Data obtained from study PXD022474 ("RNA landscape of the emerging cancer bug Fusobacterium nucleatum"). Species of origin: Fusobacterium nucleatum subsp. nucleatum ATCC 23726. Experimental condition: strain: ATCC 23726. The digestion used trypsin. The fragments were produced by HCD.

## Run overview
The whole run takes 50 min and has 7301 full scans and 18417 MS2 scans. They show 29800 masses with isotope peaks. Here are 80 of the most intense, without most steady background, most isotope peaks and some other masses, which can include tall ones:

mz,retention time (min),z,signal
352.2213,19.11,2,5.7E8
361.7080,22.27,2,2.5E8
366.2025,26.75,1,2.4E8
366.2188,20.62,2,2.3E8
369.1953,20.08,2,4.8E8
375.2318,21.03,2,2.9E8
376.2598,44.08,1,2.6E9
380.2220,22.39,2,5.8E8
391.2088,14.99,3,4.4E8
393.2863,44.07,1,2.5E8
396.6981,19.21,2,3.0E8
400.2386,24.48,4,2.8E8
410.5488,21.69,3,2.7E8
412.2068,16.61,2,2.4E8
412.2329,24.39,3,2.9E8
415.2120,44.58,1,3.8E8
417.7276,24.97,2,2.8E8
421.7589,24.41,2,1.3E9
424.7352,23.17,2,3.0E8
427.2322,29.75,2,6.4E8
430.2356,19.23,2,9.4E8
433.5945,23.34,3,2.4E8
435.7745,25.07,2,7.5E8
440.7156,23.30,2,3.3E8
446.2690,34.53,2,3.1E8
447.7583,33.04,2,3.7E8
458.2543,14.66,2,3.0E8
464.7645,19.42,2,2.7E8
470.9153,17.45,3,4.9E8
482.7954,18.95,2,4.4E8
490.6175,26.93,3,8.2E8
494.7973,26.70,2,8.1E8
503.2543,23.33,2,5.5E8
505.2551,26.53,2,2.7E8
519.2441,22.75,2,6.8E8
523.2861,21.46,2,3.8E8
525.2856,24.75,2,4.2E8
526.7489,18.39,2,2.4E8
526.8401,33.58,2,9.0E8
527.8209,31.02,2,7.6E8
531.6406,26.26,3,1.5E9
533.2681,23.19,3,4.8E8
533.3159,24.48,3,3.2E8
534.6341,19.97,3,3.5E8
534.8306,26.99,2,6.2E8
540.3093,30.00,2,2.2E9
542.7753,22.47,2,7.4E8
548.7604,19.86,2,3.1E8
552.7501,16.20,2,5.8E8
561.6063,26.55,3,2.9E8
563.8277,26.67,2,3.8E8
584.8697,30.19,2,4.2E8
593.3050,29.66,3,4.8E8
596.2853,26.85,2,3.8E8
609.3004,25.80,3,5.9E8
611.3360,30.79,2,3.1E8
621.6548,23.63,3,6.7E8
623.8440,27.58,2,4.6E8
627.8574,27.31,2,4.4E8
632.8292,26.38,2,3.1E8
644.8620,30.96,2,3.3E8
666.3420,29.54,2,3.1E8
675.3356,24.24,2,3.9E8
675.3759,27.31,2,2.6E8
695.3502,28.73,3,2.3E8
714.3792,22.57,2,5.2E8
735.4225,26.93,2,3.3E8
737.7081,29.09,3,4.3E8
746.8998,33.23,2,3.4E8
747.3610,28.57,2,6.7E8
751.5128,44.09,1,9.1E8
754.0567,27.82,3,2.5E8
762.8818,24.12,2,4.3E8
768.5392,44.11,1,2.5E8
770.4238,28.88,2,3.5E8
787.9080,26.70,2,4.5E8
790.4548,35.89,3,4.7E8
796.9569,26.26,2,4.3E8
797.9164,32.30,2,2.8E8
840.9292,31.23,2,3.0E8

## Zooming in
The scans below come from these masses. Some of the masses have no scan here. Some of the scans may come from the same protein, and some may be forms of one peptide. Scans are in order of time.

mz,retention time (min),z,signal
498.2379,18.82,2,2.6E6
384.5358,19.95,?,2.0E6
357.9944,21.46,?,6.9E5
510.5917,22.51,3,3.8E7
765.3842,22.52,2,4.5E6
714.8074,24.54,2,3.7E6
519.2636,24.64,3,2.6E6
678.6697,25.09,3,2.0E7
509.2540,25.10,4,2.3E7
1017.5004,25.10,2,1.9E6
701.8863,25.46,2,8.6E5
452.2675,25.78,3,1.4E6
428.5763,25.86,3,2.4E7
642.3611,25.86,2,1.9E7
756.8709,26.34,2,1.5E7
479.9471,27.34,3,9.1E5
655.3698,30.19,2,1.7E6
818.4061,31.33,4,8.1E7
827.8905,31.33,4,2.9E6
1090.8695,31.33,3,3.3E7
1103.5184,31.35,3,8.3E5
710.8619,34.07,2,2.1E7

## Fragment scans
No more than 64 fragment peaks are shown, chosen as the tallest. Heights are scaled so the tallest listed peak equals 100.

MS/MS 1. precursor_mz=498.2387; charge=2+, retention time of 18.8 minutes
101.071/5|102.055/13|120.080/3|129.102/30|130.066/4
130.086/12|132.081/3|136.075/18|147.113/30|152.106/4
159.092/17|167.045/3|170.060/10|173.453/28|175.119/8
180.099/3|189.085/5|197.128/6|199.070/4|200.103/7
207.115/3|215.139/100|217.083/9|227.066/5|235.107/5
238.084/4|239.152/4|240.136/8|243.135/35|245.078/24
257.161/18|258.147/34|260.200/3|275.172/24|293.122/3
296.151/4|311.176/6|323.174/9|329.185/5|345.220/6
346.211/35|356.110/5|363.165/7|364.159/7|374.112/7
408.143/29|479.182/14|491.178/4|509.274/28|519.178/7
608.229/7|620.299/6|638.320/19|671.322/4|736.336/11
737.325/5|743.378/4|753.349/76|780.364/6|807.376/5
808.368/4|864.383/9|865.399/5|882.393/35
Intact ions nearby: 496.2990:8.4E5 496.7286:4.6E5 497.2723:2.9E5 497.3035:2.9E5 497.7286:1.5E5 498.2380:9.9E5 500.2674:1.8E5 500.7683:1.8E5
Sequence: LEDEYAQK, 99%
Protein: Bacterial extracellular solute-binding protein, family 7 (HMPREF0397_0438, D5RB53)
Interpreted peaks: 101.071 -> imm Q, 102.055 -> imm E, 129.102 -> y1-H2O, 130.086 -> y1-NH3, 136.075 -> imm Y, 147.113 -> y1, 200.103 -> internal AQ, 207.115 -> internal YA-CO, 215.139 -> a2, 217.083 -> internal ED-CO, 227.066 -> internal ED-H2O, 235.107 -> internal YA, 243.135 -> b2, 245.078 -> internal ED, 257.161 -> y2-H2O, 258.147 -> y2-NH3, 275.172 -> y2, 329.185 -> y3-NH3, 346.211 -> y3, 363.165 -> internal YAQ, 408.143 -> internal DEY, 479.182 -> internal DEYA, 509.274 -> y4, 620.299 -> y5-H2O, 638.320 -> y5, 753.349 -> y6, 864.383 -> y7-H2O, 882.393 -> y7

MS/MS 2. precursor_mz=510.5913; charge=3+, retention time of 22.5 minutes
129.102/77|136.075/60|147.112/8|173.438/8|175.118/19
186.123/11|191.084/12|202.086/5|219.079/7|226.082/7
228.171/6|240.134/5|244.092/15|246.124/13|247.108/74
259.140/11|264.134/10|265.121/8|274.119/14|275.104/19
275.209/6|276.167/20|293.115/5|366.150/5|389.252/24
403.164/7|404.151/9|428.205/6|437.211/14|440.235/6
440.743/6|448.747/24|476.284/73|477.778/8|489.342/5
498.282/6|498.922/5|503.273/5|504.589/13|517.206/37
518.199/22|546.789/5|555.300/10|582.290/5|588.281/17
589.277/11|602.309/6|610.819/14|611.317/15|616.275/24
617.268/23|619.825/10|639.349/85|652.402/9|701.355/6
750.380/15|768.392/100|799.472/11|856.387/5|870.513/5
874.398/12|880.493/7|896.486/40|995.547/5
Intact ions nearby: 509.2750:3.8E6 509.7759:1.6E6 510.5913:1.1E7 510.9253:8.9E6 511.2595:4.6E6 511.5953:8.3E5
Sequence: QYENVKEYSLTR, 99%
Protein: Bacterial extracellular solute-binding protein, family 7 (HMPREF0397_0438, D5RB53)
Interpreted peaks: 136.075 -> imm Y, 175.118 -> y1, 186.123 -> y3-H2O^2, 226.082 -> internal EN-H2O, 228.171 -> internal VK, 244.092 -> internal EN, 259.140 -> y2-NH3, 264.134 -> a2, 265.121 -> internal YE-CO, 274.119 -> b2-H2O, 275.104 -> b2-NH3, 276.167 -> y2, 293.115 -> internal YE, 389.252 -> y3, 403.164 -> b3-H2O, 404.151 -> b3-NH3, 437.211 -> b7-H2O^2, 440.235 -> y7-NH3^2, 448.747 -> y7^2, 476.284 -> y4, 498.282 -> y8^2, 504.589 -> p-H2O^3, 517.206 -> b4-H2O, 546.789 -> y9-NH3^2, 555.300 -> y9^2, 610.819 -> y10-H2O^2, 611.317 -> y10-NH3^2, 616.275 -> b5-H2O, 619.825 -> y10^2, 639.349 -> y5, 701.355 -> y11^2, 750.380 -> y6-H2O, 768.392 -> y6, 874.398 -> b7-NH3, 896.486 -> y7, 995.547 -> y8
Probable co-eluting peptide: M(+15.99)AFYTLKK (2+, m/z 509.28): 147.112 -> y1, 219.079 -> b2, 275.209 -> y2, 366.150 -> b3, 489.342 -> y4, 652.402 -> y5, 799.472 -> y6, 870.513 -> y7

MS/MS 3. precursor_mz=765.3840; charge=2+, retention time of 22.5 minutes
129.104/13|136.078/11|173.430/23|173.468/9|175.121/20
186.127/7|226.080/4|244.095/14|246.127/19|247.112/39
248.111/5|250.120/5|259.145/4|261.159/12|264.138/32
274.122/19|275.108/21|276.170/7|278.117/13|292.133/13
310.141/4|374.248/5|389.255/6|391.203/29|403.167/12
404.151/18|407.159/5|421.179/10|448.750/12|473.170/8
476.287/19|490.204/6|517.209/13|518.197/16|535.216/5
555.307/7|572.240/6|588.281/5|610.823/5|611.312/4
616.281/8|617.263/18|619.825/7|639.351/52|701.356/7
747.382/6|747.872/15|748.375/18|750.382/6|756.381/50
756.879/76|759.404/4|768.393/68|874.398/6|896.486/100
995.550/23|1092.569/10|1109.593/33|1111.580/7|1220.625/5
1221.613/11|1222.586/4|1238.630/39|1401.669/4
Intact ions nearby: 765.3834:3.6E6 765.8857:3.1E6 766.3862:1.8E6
Same neutral mass as scan 2, at another charge and at about the same time. The peaks in common include that scan's y5, y6, y7, y7^2, y8, y9^2, y10^2 and y11^2.
Sequence: QYENVKEYSLTR, 99%
Protein: Bacterial extracellular solute-binding protein, family 7 (HMPREF0397_0438, D5RB53)
Interpreted peaks: 136.078 -> imm Y, 175.121 -> y1, 244.095 -> internal EN, 259.145 -> y2-NH3, 264.138 -> a2, 274.122 -> b2-H2O, 275.108 -> b2-NH3, 276.170 -> y2, 292.133 -> b2, 389.255 -> y3, 403.167 -> b3-H2O, 404.151 -> b3-NH3, 407.159 -> internal YEN, 421.179 -> b3, 448.750 -> y7^2, 476.287 -> y4, 517.209 -> b4-H2O, 518.197 -> b4-NH3, 535.216 -> b4, 555.307 -> y9^2, 610.823 -> y10-H2O^2, 611.312 -> y10-NH3^2, 616.281 -> b5-H2O, 617.263 -> b5-NH3, 619.825 -> y10^2, 639.351 -> y5, 701.356 -> y11^2, 750.382 -> y6-H2O, 756.381 -> p-H2O^2, 756.879 -> p-NH3^2, 768.393 -> y6, 874.398 -> b7-NH3, 896.486 -> y7, 995.550 -> y8, 1092.569 -> y9-NH3, 1109.593 -> y9, 1220.625 -> y10-H2O, 1221.613 -> y10-NH3, 1238.630 -> y10

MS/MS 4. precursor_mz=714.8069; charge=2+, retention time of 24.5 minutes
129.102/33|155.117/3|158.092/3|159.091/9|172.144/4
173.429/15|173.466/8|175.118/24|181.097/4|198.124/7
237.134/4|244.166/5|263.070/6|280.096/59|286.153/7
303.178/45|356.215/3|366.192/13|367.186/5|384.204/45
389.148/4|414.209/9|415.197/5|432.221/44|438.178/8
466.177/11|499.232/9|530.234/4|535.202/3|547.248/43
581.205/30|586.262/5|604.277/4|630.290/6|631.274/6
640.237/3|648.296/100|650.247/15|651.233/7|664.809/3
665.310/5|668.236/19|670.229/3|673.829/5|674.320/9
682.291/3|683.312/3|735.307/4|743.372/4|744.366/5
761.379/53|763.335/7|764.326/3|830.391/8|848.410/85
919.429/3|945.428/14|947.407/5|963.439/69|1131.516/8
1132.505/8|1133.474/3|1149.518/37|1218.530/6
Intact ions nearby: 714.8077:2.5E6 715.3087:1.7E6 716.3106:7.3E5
Sequence: KC(+47.98)WDSLTDEQR, 25%
Protein: Bacterial extracellular solute-binding protein, family 7 (HMPREF0397_0438, D5RB53), if the peptide is right
Interpreted peaks: 158.092 -> y1-NH3, 159.091 -> imm W, 175.118 -> y1, 263.070 -> b2-NH3, 280.096 -> b2, 286.153 -> y2-NH3, 303.178 -> y2, 389.148 -> internal WDS, 414.209 -> y3-H2O, 415.197 -> y3-NH3, 432.221 -> y3, 438.178 -> a3, 466.177 -> b3, 547.248 -> y4, 581.205 -> b4, 630.290 -> y5-H2O, 631.274 -> y5-NH3, 640.237 -> a5, 648.296 -> y5, 668.236 -> b5, 743.372 -> y6-H2O, 761.379 -> y6, 848.410 -> y7, 945.428 -> y8-H2O, 963.439 -> y8, 1131.516 -> y9-H2O, 1149.518 -> y9

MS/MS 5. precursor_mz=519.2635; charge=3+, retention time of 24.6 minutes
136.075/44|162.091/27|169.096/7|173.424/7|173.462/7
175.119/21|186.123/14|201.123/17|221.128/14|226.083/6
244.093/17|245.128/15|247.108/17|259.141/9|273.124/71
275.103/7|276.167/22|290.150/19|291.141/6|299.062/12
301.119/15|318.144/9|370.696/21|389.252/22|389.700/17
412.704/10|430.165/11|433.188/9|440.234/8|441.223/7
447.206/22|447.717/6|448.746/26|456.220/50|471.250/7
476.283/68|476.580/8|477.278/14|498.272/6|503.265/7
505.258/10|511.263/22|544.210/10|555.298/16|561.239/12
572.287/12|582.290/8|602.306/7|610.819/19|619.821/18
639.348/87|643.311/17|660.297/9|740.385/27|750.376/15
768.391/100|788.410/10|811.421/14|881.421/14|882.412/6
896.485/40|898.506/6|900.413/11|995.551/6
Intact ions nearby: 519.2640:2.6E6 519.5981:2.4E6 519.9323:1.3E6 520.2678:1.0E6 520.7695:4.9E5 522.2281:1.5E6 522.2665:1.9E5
Compared with scan 3, the neutral mass is about 26.02 Da heavier. Shared peaks include scan 3's y4, y5, y6, y7, y7^2, y8, y9^2 and y10^2. Shifted by that mass: that scan's b2 to 318.144, b4 to 561.239.
Sequence: (+26.02)-QYENVKEYSLTR, 75%
Protein: Bacterial extracellular solute-binding protein, family 7 (HMPREF0397_0438, D5RB53), if the peptide is right
Interpreted peaks: 136.075 -> imm Y, 175.119 -> y1, 186.123 -> y3-H2O^2, 201.123 -> internal SL, 226.083 -> internal EN-H2O, 244.093 -> internal EN, 259.141 -> y2-NH3, 276.167 -> y2, 290.150 -> a2, 301.119 -> b2-NH3, 318.144 -> b2, 389.252 -> y3, 430.165 -> b3-NH3, 440.234 -> y7-NH3^2, 448.746 -> y7^2, 476.283 -> y4, 498.272 -> y8^2, 544.210 -> b4-NH3, 555.298 -> y9^2, 561.239 -> b4, 610.819 -> y10-H2O^2, 619.821 -> y10^2, 639.348 -> y5, 660.297 -> b5, 750.376 -> y6-H2O, 768.391 -> y6, 896.485 -> y7, 900.413 -> b7-NH3, 995.551 -> y8

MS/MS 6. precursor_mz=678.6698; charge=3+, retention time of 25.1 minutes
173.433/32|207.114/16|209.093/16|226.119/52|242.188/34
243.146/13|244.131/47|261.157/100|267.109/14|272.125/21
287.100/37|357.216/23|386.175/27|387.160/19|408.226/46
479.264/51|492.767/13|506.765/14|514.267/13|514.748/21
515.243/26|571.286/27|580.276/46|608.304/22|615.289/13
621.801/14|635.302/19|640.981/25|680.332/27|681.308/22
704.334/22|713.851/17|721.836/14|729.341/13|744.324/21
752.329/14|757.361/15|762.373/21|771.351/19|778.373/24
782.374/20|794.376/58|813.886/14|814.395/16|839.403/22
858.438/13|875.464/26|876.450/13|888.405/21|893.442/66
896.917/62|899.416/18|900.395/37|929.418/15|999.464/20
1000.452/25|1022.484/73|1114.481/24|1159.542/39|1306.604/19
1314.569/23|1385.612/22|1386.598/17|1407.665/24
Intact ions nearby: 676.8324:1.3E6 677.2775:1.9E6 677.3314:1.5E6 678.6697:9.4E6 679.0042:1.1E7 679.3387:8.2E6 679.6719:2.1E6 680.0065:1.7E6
Sequence: LKDNGVTFHEVDAEAFNK, 99%
Protein: Bacterial extracellular solute-binding protein, family 7 (HMPREF0397_0438, D5RB53)
Interpreted peaks: 242.188 -> b2, 243.146 -> y2-H2O, 244.131 -> y2-NH3, 261.157 -> y2, 267.109 -> internal HE, 272.125 -> internal AEA, 287.100 -> internal DNG, 357.216 -> b3, 408.226 -> y3, 479.264 -> y4, 506.765 -> b9^2, 571.286 -> b10^2, 580.276 -> y10^2, 608.304 -> y5, 640.981 -> y17^3, 704.334 -> y12^2, 713.851 -> b13^2, 778.373 -> b14^2, 782.374 -> y14^2, 794.376 -> y7, 813.886 -> b15^2, 814.395 -> b15^2+i, 839.403 -> y15^2, 858.438 -> b8-NH3, 875.464 -> b8, 888.405 -> y16-NH3^2, 893.442 -> y8, 896.917 -> y16^2, 1022.484 -> y9, 1159.542 -> y10, 1306.604 -> y11, 1407.665 -> y12

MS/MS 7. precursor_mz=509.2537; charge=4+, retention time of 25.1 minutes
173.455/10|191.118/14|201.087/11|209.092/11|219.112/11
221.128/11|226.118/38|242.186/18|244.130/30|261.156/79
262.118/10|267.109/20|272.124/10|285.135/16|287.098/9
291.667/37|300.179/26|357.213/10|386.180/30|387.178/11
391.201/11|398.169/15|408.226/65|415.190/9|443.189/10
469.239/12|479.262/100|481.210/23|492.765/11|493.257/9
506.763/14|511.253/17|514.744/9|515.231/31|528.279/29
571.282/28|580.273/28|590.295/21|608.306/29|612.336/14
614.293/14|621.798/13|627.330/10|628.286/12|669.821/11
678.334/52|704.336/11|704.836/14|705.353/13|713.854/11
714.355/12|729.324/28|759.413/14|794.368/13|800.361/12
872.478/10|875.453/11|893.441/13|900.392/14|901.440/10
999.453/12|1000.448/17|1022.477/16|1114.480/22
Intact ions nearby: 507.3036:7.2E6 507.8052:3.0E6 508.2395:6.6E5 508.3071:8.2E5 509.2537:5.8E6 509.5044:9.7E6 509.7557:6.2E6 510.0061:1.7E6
Same neutral mass as scan 6, at another charge and at about the same time. Recurring here: scan 6's y3, y4, y5, y7, y8, y9, y10^2 and y12^2.
Sequence: LKDNGVTFHEVDAEAFNK, 99%
Protein: Bacterial extracellular solute-binding protein, family 7 (HMPREF0397_0438, D5RB53)
Interpreted peaks: 191.118 -> internal AF-CO, 201.087 -> internal AE, 219.112 -> internal AF, 242.186 -> b2, 244.130 -> y2-NH3, 261.156 -> y2, 262.118 -> internal FN, 267.109 -> internal HE, 272.124 -> internal AEA, 285.135 -> internal FH, 287.098 -> internal DNG, 357.213 -> b3, 386.180 -> internal TFH, 391.201 -> y3-NH3, 408.226 -> y3, 479.262 -> y4, 506.763 -> b9^2, 511.253 -> b5-NH3, 528.279 -> b5, 571.282 -> b10^2, 580.273 -> y10^2, 590.295 -> y5-H2O, 608.306 -> y5, 669.821 -> b12-NH3^2, 678.334 -> b12^2, 704.336 -> y12^2, 704.836 -> y12^2+i, 713.854 -> b13^2, 714.355 -> b13^2+i, 794.368 -> y7, 875.453 -> b8, 893.441 -> y8, 1022.477 -> y9

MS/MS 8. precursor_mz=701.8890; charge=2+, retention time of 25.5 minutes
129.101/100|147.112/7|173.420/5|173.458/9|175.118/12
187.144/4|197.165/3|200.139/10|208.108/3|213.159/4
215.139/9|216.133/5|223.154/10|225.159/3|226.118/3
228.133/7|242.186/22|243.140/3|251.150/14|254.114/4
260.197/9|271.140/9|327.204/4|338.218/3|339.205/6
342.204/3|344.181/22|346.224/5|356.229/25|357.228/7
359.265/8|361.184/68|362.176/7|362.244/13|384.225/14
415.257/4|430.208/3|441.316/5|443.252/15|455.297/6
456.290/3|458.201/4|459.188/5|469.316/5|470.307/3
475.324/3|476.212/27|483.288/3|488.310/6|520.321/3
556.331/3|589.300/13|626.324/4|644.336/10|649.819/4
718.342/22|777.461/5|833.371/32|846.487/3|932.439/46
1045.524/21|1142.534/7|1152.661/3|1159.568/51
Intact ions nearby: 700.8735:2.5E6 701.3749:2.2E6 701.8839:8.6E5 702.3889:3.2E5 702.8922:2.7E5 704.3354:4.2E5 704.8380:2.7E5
Sequence: HLLGVSAVC(+47.98)ISKK, 40%
Protein: Bacterial extracellular solute-binding protein, family 7 (HMPREF0397_0438, D5RB53), if the peptide is right
Interpreted peaks: 129.101 -> y1-H2O, 147.112 -> y1, 223.154 -> a2, 251.150 -> b2, 346.224 -> b3-H2O, 362.244 -> y3, 475.324 -> y4, 520.321 -> b5, 626.324 -> y5, 777.461 -> b8

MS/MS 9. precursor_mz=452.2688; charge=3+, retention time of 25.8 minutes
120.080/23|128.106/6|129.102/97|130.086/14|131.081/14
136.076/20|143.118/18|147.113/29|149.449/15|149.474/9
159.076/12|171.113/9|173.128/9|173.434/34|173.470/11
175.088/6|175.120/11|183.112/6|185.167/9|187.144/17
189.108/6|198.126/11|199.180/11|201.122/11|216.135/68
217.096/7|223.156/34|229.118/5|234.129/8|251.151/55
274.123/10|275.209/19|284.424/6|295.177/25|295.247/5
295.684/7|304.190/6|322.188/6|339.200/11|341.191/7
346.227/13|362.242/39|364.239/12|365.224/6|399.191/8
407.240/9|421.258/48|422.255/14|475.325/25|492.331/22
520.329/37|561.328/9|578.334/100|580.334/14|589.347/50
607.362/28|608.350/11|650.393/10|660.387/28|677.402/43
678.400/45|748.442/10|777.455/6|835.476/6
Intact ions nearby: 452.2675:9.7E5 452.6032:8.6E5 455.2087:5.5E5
Sequence: HLLGVSAVCISKK, 99%
Protein: Bacterial extracellular solute-binding protein, family 7 (HMPREF0397_0438, D5RB53)
Interpreted peaks: 129.102 -> y1-H2O, 130.086 -> y1-NH3, 131.081 -> internal SA-CO, 143.118 -> internal LG-CO, 147.113 -> y1, 159.076 -> internal SA, 171.113 -> internal LG, 173.128 -> internal IS-CO, 183.112 -> internal IS-H2O, 198.126 -> internal SK-H2O, 201.122 -> internal IS, 216.135 -> internal SK, 223.156 -> a2, 251.151 -> b2, 274.123 -> internal AVC, 275.209 -> y2, 295.177 -> b6-H2O^2, 339.200 -> y6^2, 346.227 -> b3-H2O, 362.242 -> y3, 364.239 -> b3, 421.258 -> b4, 475.325 -> y4, 492.331 -> a5, 520.329 -> b5, 578.334 -> y5, 589.347 -> b6-H2O, 607.362 -> b6, 660.387 -> b7-H2O, 677.402 -> y6, 678.400 -> b7, 748.442 -> y7, 777.455 -> b8, 835.476 -> y8

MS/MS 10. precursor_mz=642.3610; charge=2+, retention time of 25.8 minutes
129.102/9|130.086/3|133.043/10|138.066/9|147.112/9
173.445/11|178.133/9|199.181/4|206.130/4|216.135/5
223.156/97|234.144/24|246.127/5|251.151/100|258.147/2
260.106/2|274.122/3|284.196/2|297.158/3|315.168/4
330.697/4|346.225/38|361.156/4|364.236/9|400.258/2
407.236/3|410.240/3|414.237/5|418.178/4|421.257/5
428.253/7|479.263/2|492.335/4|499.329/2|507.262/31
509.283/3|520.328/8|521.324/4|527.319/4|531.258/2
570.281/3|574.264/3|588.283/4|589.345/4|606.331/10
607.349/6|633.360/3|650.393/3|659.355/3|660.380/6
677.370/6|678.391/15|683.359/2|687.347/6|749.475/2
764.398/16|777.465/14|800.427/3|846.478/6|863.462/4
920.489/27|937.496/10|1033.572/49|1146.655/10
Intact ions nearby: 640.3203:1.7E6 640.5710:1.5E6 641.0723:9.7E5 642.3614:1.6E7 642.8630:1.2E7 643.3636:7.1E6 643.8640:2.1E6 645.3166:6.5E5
Against scan 9, this peptide measures about 71.08 Da lighter. Recurring here: that scan's b2, b3, b4, b5, b6, b7, b8 and y1. Moved by the same mass: scan 9's y5 to 507.262 (y4 here), y6 to 606.331 (y5 here), y7 to 677.370 (y6 here), y8 to 764.398 (y7 here).
Sequence: HLLGVSAVC(+57.02)ISK, 99%
Protein: Bacterial extracellular solute-binding protein, family 7 (HMPREF0397_0438, D5RB53)
Interpreted peaks: 129.102 -> y1-H2O, 130.086 -> y1-NH3, 133.043 -> imm C(cam), 147.112 -> y1, 216.135 -> y2-H2O, 223.156 -> a2, 234.144 -> y2, 246.127 -> internal C(+57.02)I-CO, 251.151 -> b2, 258.147 -> internal VSA, 260.106 -> internal VC(+57.02), 274.122 -> internal C(+57.02)I, 284.196 -> internal LLG, 315.168 -> internal GVSA, 330.697 -> b7-H2O^2, 346.225 -> b3-H2O, 361.156 -> internal C(+57.02)IS, 364.236 -> b3, 418.178 -> internal SAVC(+57.02), 421.257 -> b4, 507.262 -> y4, 520.328 -> b5, 589.345 -> b6-H2O, 606.331 -> y5, 607.349 -> b6, 633.360 -> p-H2O^2, 659.355 -> y6-H2O, 660.380 -> b7-H2O, 677.370 -> y6, 678.391 -> b7, 764.398 -> y7, 777.465 -> b8, 863.462 -> y8, 920.489 -> y9, 937.496 -> b9, 1033.572 -> y10, 1146.655 -> y11

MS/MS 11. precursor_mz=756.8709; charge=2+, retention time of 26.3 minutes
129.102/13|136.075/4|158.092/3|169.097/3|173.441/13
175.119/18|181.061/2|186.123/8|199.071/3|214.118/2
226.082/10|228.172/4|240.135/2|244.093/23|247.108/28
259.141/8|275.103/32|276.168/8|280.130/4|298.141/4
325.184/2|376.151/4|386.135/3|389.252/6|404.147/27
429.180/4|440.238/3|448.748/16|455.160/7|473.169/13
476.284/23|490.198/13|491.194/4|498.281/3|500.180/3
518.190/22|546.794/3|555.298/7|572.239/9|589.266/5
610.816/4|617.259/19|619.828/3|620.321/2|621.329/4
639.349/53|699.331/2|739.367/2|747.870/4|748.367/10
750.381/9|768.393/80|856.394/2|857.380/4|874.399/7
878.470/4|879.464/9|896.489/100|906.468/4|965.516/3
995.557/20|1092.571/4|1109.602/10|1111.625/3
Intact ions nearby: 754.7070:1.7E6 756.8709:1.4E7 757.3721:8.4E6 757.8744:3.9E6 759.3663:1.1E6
Compared with scan 2, this peptide measures about 17.02 Da lighter. Shared peaks include that scan's y5, y6, y7, y7^2, y8, y8^2, y9^2 and y10^2.
Sequence: (-17.03)-QYENVKEYSLTR, 99%
Protein: Bacterial extracellular solute-binding protein, family 7 (HMPREF0397_0438, D5RB53)
Interpreted peaks: 136.075 -> imm Y, 158.092 -> y1-NH3, 175.119 -> y1, 186.123 -> internal NV-CO, 214.118 -> internal NV, 226.082 -> internal EN-H2O, 228.172 -> internal VK, 244.093 -> internal EN, 247.108 -> a2, 259.141 -> y2-NH3, 275.103 -> b2, 276.168 -> y2, 376.151 -> a3, 386.135 -> b3-H2O, 389.252 -> y3, 404.147 -> b3, 440.238 -> y7-NH3^2, 448.748 -> y7^2, 476.284 -> y4, 490.198 -> a4, 498.281 -> y8^2, 500.180 -> b4-H2O, 518.190 -> b4, 546.794 -> y9-NH3^2, 555.298 -> y9^2, 589.266 -> a5, 610.816 -> y10-H2O^2, 617.259 -> b5, 619.828 -> y10^2, 639.349 -> y5, 747.870 -> p-H2O^2, 748.367 -> p-NH3^2, 750.381 -> y6-H2O, 768.393 -> y6, 856.394 -> b7-H2O, 874.399 -> b7, 878.470 -> y7-H2O, 879.464 -> y7-NH3, 896.489 -> y7, 995.557 -> y8, 1092.571 -> y9-NH3, 1109.602 -> y9

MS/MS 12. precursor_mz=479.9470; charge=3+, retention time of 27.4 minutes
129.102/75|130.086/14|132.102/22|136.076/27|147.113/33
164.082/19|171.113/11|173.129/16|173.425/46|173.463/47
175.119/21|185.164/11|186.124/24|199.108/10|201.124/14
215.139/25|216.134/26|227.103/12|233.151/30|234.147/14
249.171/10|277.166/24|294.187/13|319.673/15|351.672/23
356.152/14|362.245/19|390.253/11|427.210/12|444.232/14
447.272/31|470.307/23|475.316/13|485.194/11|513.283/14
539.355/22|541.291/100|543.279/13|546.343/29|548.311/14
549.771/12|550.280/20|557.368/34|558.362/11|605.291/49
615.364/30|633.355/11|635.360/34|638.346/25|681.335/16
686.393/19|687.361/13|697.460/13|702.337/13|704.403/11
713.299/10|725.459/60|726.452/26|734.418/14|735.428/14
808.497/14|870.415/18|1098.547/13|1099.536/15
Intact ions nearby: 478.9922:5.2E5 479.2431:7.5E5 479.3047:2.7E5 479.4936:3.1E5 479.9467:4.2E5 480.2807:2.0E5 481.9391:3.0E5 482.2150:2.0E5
Compared with scan 9, the neutral mass is about 83.03 Da heavier. The peaks in common include scan 9's y1, y3 and y4. Moved by the same mass: that scan's b3 to 447.272 (b4 here).
Sequence: (+26.02)-HLLGVSAVC(+57.02)ISKK, 85%
Protein: Bacterial extracellular solute-binding protein, family 7 (HMPREF0397_0438, D5RB53)
Interpreted peaks: 129.102 -> y1-H2O, 130.086 -> y1-NH3, 147.113 -> y1, 164.082 -> b1, 249.171 -> a2, 277.166 -> b2, 362.245 -> y3, 390.253 -> b3, 447.272 -> b4, 475.316 -> y4, 546.343 -> b5, 615.364 -> b6-H2O, 635.360 -> y5, 686.393 -> b7-H2O, 704.403 -> b7, 734.418 -> y6

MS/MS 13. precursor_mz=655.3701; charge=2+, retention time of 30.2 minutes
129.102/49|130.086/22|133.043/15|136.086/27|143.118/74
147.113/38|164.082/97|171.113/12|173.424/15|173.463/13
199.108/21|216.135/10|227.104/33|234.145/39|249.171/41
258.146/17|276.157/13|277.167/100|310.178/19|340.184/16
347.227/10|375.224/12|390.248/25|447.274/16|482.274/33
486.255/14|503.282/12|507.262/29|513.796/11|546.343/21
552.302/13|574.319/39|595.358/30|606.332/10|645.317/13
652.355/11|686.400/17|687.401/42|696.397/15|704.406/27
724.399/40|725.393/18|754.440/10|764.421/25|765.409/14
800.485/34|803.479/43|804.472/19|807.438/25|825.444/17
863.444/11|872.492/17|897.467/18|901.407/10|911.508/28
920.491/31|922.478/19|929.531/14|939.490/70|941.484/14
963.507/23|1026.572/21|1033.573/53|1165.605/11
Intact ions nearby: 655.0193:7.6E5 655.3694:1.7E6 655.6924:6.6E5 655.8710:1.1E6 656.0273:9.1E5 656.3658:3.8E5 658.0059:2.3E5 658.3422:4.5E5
Relative to scan 10, the neutral mass is about 26.02 Da heavier. The peaks in common include that scan's y1, y2, y4, y5, y9 and y10. Moved by the same mass: scan 10's b2 to 277.167, b3 to 390.248, b4 to 447.274, b5 to 546.343, b7 to 704.406.
Sequence: (+26.02)-HLLGVSAVC(+57.02)ISK, 85%
Protein: Bacterial extracellular solute-binding protein, family 7 (HMPREF0397_0438, D5RB53)
Interpreted peaks: 129.102 -> y1-H2O, 130.086 -> y1-NH3, 133.043 -> imm C(cam), 136.086 -> a1, 143.118 -> internal LG-CO, 147.113 -> y1, 164.082 -> b1, 171.113 -> internal LG, 216.135 -> y2-H2O, 234.145 -> y2, 249.171 -> a2, 258.146 -> internal VSA, 277.167 -> b2, 347.227 -> y3, 390.248 -> b3, 447.274 -> b4, 507.262 -> y4, 546.343 -> b5, 606.332 -> y5, 686.400 -> b7-H2O, 704.406 -> b7, 803.479 -> b8, 920.491 -> y9, 963.507 -> b9, 1033.573 -> y10

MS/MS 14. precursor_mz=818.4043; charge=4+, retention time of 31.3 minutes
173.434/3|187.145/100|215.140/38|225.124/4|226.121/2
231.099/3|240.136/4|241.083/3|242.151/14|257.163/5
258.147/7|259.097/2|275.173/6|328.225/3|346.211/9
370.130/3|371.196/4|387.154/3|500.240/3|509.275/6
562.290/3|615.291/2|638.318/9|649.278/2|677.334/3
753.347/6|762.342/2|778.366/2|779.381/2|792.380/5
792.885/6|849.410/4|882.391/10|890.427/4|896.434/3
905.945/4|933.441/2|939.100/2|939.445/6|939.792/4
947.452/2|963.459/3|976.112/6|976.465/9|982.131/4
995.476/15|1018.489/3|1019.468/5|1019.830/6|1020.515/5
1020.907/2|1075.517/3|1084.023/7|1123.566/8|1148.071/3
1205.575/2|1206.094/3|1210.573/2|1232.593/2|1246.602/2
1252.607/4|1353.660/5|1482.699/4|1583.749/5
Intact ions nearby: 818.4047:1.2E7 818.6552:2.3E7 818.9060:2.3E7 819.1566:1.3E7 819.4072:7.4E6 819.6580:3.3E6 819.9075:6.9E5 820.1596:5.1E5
Relative to scan 1, this peptide measures about 2275.13 Da heavier. Shared peaks include scan 1's y2, y3, y4, y5, y6 and y7.
Sequence: TIIQEEFDKGALDNLTETEKLEDEYAQK, 99%
Protein: Bacterial extracellular solute-binding protein, family 7 (HMPREF0397_0438, D5RB53)
Interpreted peaks: 187.145 -> a2, 215.140 -> b2, 231.099 -> internal TE, 242.151 -> internal IQ, 257.163 -> y2-H2O, 258.147 -> y2-NH3, 275.173 -> y2, 328.225 -> b3, 346.211 -> y3, 371.196 -> internal IQE, 387.154 -> internal QEE, 500.240 -> internal IQEE, 509.275 -> y4, 562.290 -> y9^2, 638.318 -> y5, 677.334 -> y11^2, 753.347 -> y6, 779.381 -> b14-NH3^2, 792.380 -> y13^2, 792.885 -> y13^2+i, 882.391 -> y7, 905.945 -> y15^2, 939.100 -> y24^3, 963.459 -> y16^2, 976.465 -> b8, 995.476 -> y8, 1075.517 -> y19-NH3^2, 1084.023 -> y19^2, 1123.566 -> y9, 1148.071 -> y20^2, 1205.575 -> y21^2, 1252.607 -> y10, 1353.660 -> y11, 1482.699 -> y12, 1583.749 -> y13

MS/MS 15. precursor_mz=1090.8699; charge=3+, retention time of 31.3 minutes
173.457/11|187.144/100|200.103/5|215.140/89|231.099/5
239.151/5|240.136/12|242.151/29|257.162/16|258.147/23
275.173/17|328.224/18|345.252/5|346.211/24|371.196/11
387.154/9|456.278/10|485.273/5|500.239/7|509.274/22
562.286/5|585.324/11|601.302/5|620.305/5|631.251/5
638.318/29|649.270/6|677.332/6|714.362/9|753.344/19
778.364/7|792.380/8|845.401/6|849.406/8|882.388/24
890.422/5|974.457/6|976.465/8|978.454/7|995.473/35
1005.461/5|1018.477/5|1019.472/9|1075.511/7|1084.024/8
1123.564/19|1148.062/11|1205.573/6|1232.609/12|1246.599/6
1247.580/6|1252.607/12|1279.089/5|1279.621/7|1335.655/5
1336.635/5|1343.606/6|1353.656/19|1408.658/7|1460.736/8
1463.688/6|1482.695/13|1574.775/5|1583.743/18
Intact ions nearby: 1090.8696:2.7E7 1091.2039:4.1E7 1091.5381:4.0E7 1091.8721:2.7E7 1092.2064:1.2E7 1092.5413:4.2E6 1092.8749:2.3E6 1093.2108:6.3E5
The same neutral mass as scan 14, at another charge and at about the same time. Shared peaks include scan 14's y11, y11^2, y12, y13, y13^2, y19^2, y20^2 and y21^2.
Sequence: TIIQEEFDKGALDNLTETEKLEDEYAQK, 99%
Protein: Bacterial extracellular solute-binding protein, family 7 (HMPREF0397_0438, D5RB53)
Interpreted peaks: 187.144 -> a2, 200.103 -> internal AQ, 215.140 -> b2, 231.099 -> internal TE, 242.151 -> internal IQ, 257.162 -> y2-H2O, 258.147 -> y2-NH3, 275.173 -> y2, 328.224 -> b3, 346.211 -> y3, 371.196 -> internal IQE, 387.154 -> internal QEE, 456.278 -> b4, 500.239 -> internal IQEE, 509.274 -> y4, 562.286 -> y9^2, 585.324 -> b5, 620.305 -> y5-H2O, 638.318 -> y5, 677.332 -> y11^2, 714.362 -> b6, 753.344 -> y6, 792.380 -> y13^2, 882.388 -> y7, 976.465 -> b8, 978.454 -> y8-NH3, 995.473 -> y8, 1075.511 -> y19-NH3^2, 1084.024 -> y19^2, 1123.564 -> y9, 1148.062 -> y20^2, 1205.573 -> y21^2, 1232.609 -> b11, 1252.607 -> y10, 1335.655 -> y11-H2O, 1336.635 -> y11-NH3, 1353.656 -> y11, 1460.736 -> b13, 1463.688 -> y25-NH3^2, 1482.695 -> y12, 1574.775 -> b14, 1583.743 -> y13

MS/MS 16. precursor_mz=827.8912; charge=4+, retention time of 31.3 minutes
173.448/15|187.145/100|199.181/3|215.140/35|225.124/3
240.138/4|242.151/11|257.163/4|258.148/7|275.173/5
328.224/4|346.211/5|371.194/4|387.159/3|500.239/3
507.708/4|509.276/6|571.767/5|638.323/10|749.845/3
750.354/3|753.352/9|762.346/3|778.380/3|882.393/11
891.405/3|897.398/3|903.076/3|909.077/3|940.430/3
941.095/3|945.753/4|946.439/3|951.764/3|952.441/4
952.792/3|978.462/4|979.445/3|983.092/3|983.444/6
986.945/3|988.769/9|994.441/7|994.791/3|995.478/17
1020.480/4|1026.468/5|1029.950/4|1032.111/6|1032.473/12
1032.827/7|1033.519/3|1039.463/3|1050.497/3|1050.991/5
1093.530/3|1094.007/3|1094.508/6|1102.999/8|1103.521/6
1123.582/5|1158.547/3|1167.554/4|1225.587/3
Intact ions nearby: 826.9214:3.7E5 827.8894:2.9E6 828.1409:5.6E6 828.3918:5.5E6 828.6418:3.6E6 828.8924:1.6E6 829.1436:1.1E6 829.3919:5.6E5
Compared with scan 14, this peptide measures about 37.95 Da heavier. The peaks in common include scan 14's y2, y3, y4, y5, y6, y7, y8 and y9. Shifted by that mass, divided by the ion's charge: that scan's y19^2 to 1102.999, y24^3 to 951.764.
Sequence: TIIQEEFDKGALDNLTETEKLEDEYAQK + a calcium ion in place of two protons (+37.947 Da) (site open), 90%
Protein: Bacterial extracellular solute-binding protein, family 7 (HMPREF0397_0438, D5RB53)
Interpreted peaks: 187.145 -> a2, 215.140 -> b2, 242.151 -> internal IQ, 257.163 -> y2-H2O, 258.148 -> y2-NH3, 275.173 -> y2, 328.224 -> b3, 346.211 -> y3, 371.194 -> internal IQE, 500.239 -> internal IQEE, 509.276 -> y4, 638.323 -> y5, 749.845 -> b13^2, 753.352 -> y6, 778.380 -> y20^3, 882.393 -> y7, 951.764 -> y24^3, 978.462 -> b17^2, 994.441 -> y25^3, 995.478 -> y8, 1020.480 -> b18-NH3^2, 1029.950 -> y17-H2O^2, 1094.007 -> y19-H2O^2, 1094.508 -> y19-NH3^2, 1102.999 -> y19^2, 1103.521 -> p^3, 1123.582 -> y9, 1158.547 -> y20-NH3^2

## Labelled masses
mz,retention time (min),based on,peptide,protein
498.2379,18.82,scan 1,LEDEYAQK,"Bacterial extracellular solute-binding protein, family 7 (D5RB53)"
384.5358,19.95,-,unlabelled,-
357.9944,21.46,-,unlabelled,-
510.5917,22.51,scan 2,QYENVKEYSLTR,"Bacterial extracellular solute-binding protein, family 7 (D5RB53)"
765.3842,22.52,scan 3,QYENVKEYSLTR,"Bacterial extracellular solute-binding protein, family 7 (D5RB53)"
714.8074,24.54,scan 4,KC(+47.98)WDSLTDEQR (only a guess),"Bacterial extracellular solute-binding protein, family 7 (D5RB53), if the peptide is right"
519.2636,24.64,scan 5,(+26.02)-QYENVKEYSLTR (uncertain),"Bacterial extracellular solute-binding protein, family 7 (D5RB53), if the peptide is right"
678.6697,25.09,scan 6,LKDNGVTFHEVDAEAFNK,"Bacterial extracellular solute-binding protein, family 7 (D5RB53)"
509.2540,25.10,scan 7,LKDNGVTFHEVDAEAFNK,"Bacterial extracellular solute-binding protein, family 7 (D5RB53)"
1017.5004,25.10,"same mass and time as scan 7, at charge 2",LKDNGVTFHEVDAEAFNK,"Bacterial extracellular solute-binding protein, family 7 (D5RB53)"
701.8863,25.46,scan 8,HLLGVSAVC(+47.98)ISKK (only a guess),"Bacterial extracellular solute-binding protein, family 7 (D5RB53), if the peptide is right"
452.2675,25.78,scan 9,HLLGVSAVCISKK,"Bacterial extracellular solute-binding protein, family 7 (D5RB53)"
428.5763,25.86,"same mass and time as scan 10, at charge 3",HLLGVSAVC(+57.02)ISK,"Bacterial extracellular solute-binding protein, family 7 (D5RB53)"
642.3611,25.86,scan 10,HLLGVSAVC(+57.02)ISK,"Bacterial extracellular solute-binding protein, family 7 (D5RB53)"
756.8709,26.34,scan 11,(-17.03)-QYENVKEYSLTR,"Bacterial extracellular solute-binding protein, family 7 (D5RB53)"
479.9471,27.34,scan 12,(+26.02)-HLLGVSAVC(+57.02)ISKK,"Bacterial extracellular solute-binding protein, family 7 (D5RB53)"
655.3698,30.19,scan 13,(+26.02)-HLLGVSAVC(+57.02)ISK,"Bacterial extracellular solute-binding protein, family 7 (D5RB53)"
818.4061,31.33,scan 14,TIIQEEFDKGALDNLTETEKLEDEYAQK,"Bacterial extracellular solute-binding protein, family 7 (D5RB53)"
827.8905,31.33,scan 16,TIIQEEFDKGALDNLTETEKLEDEYAQK with a calcium ion in place of two protons (+37.947 Da) (unlocalised),"Bacterial extracellular solute-binding protein, family 7 (D5RB53)"
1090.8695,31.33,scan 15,TIIQEEFDKGALDNLTETEKLEDEYAQK,"Bacterial extracellular solute-binding protein, family 7 (D5RB53)"
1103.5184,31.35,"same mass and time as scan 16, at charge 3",TIIQEEFDKGALDNLTETEKLEDEYAQK + a calcium ion in place of two protons (+37.947 Da) (site open),"Bacterial extracellular solute-binding protein, family 7 (D5RB53)"
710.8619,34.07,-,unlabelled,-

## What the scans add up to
- Scans 1, 2, 3, 6, 7, 9, 10, 11, 12, 13, 14, 15 and 16: 6 peptides of Bacterial extracellular solute-binding protein, family 7 (HMPREF0397_0438, D5RB53). These scans cover residues 232-256 and 267-312 of its 347 residues. Scans 4, 5 and 8 may belong here too.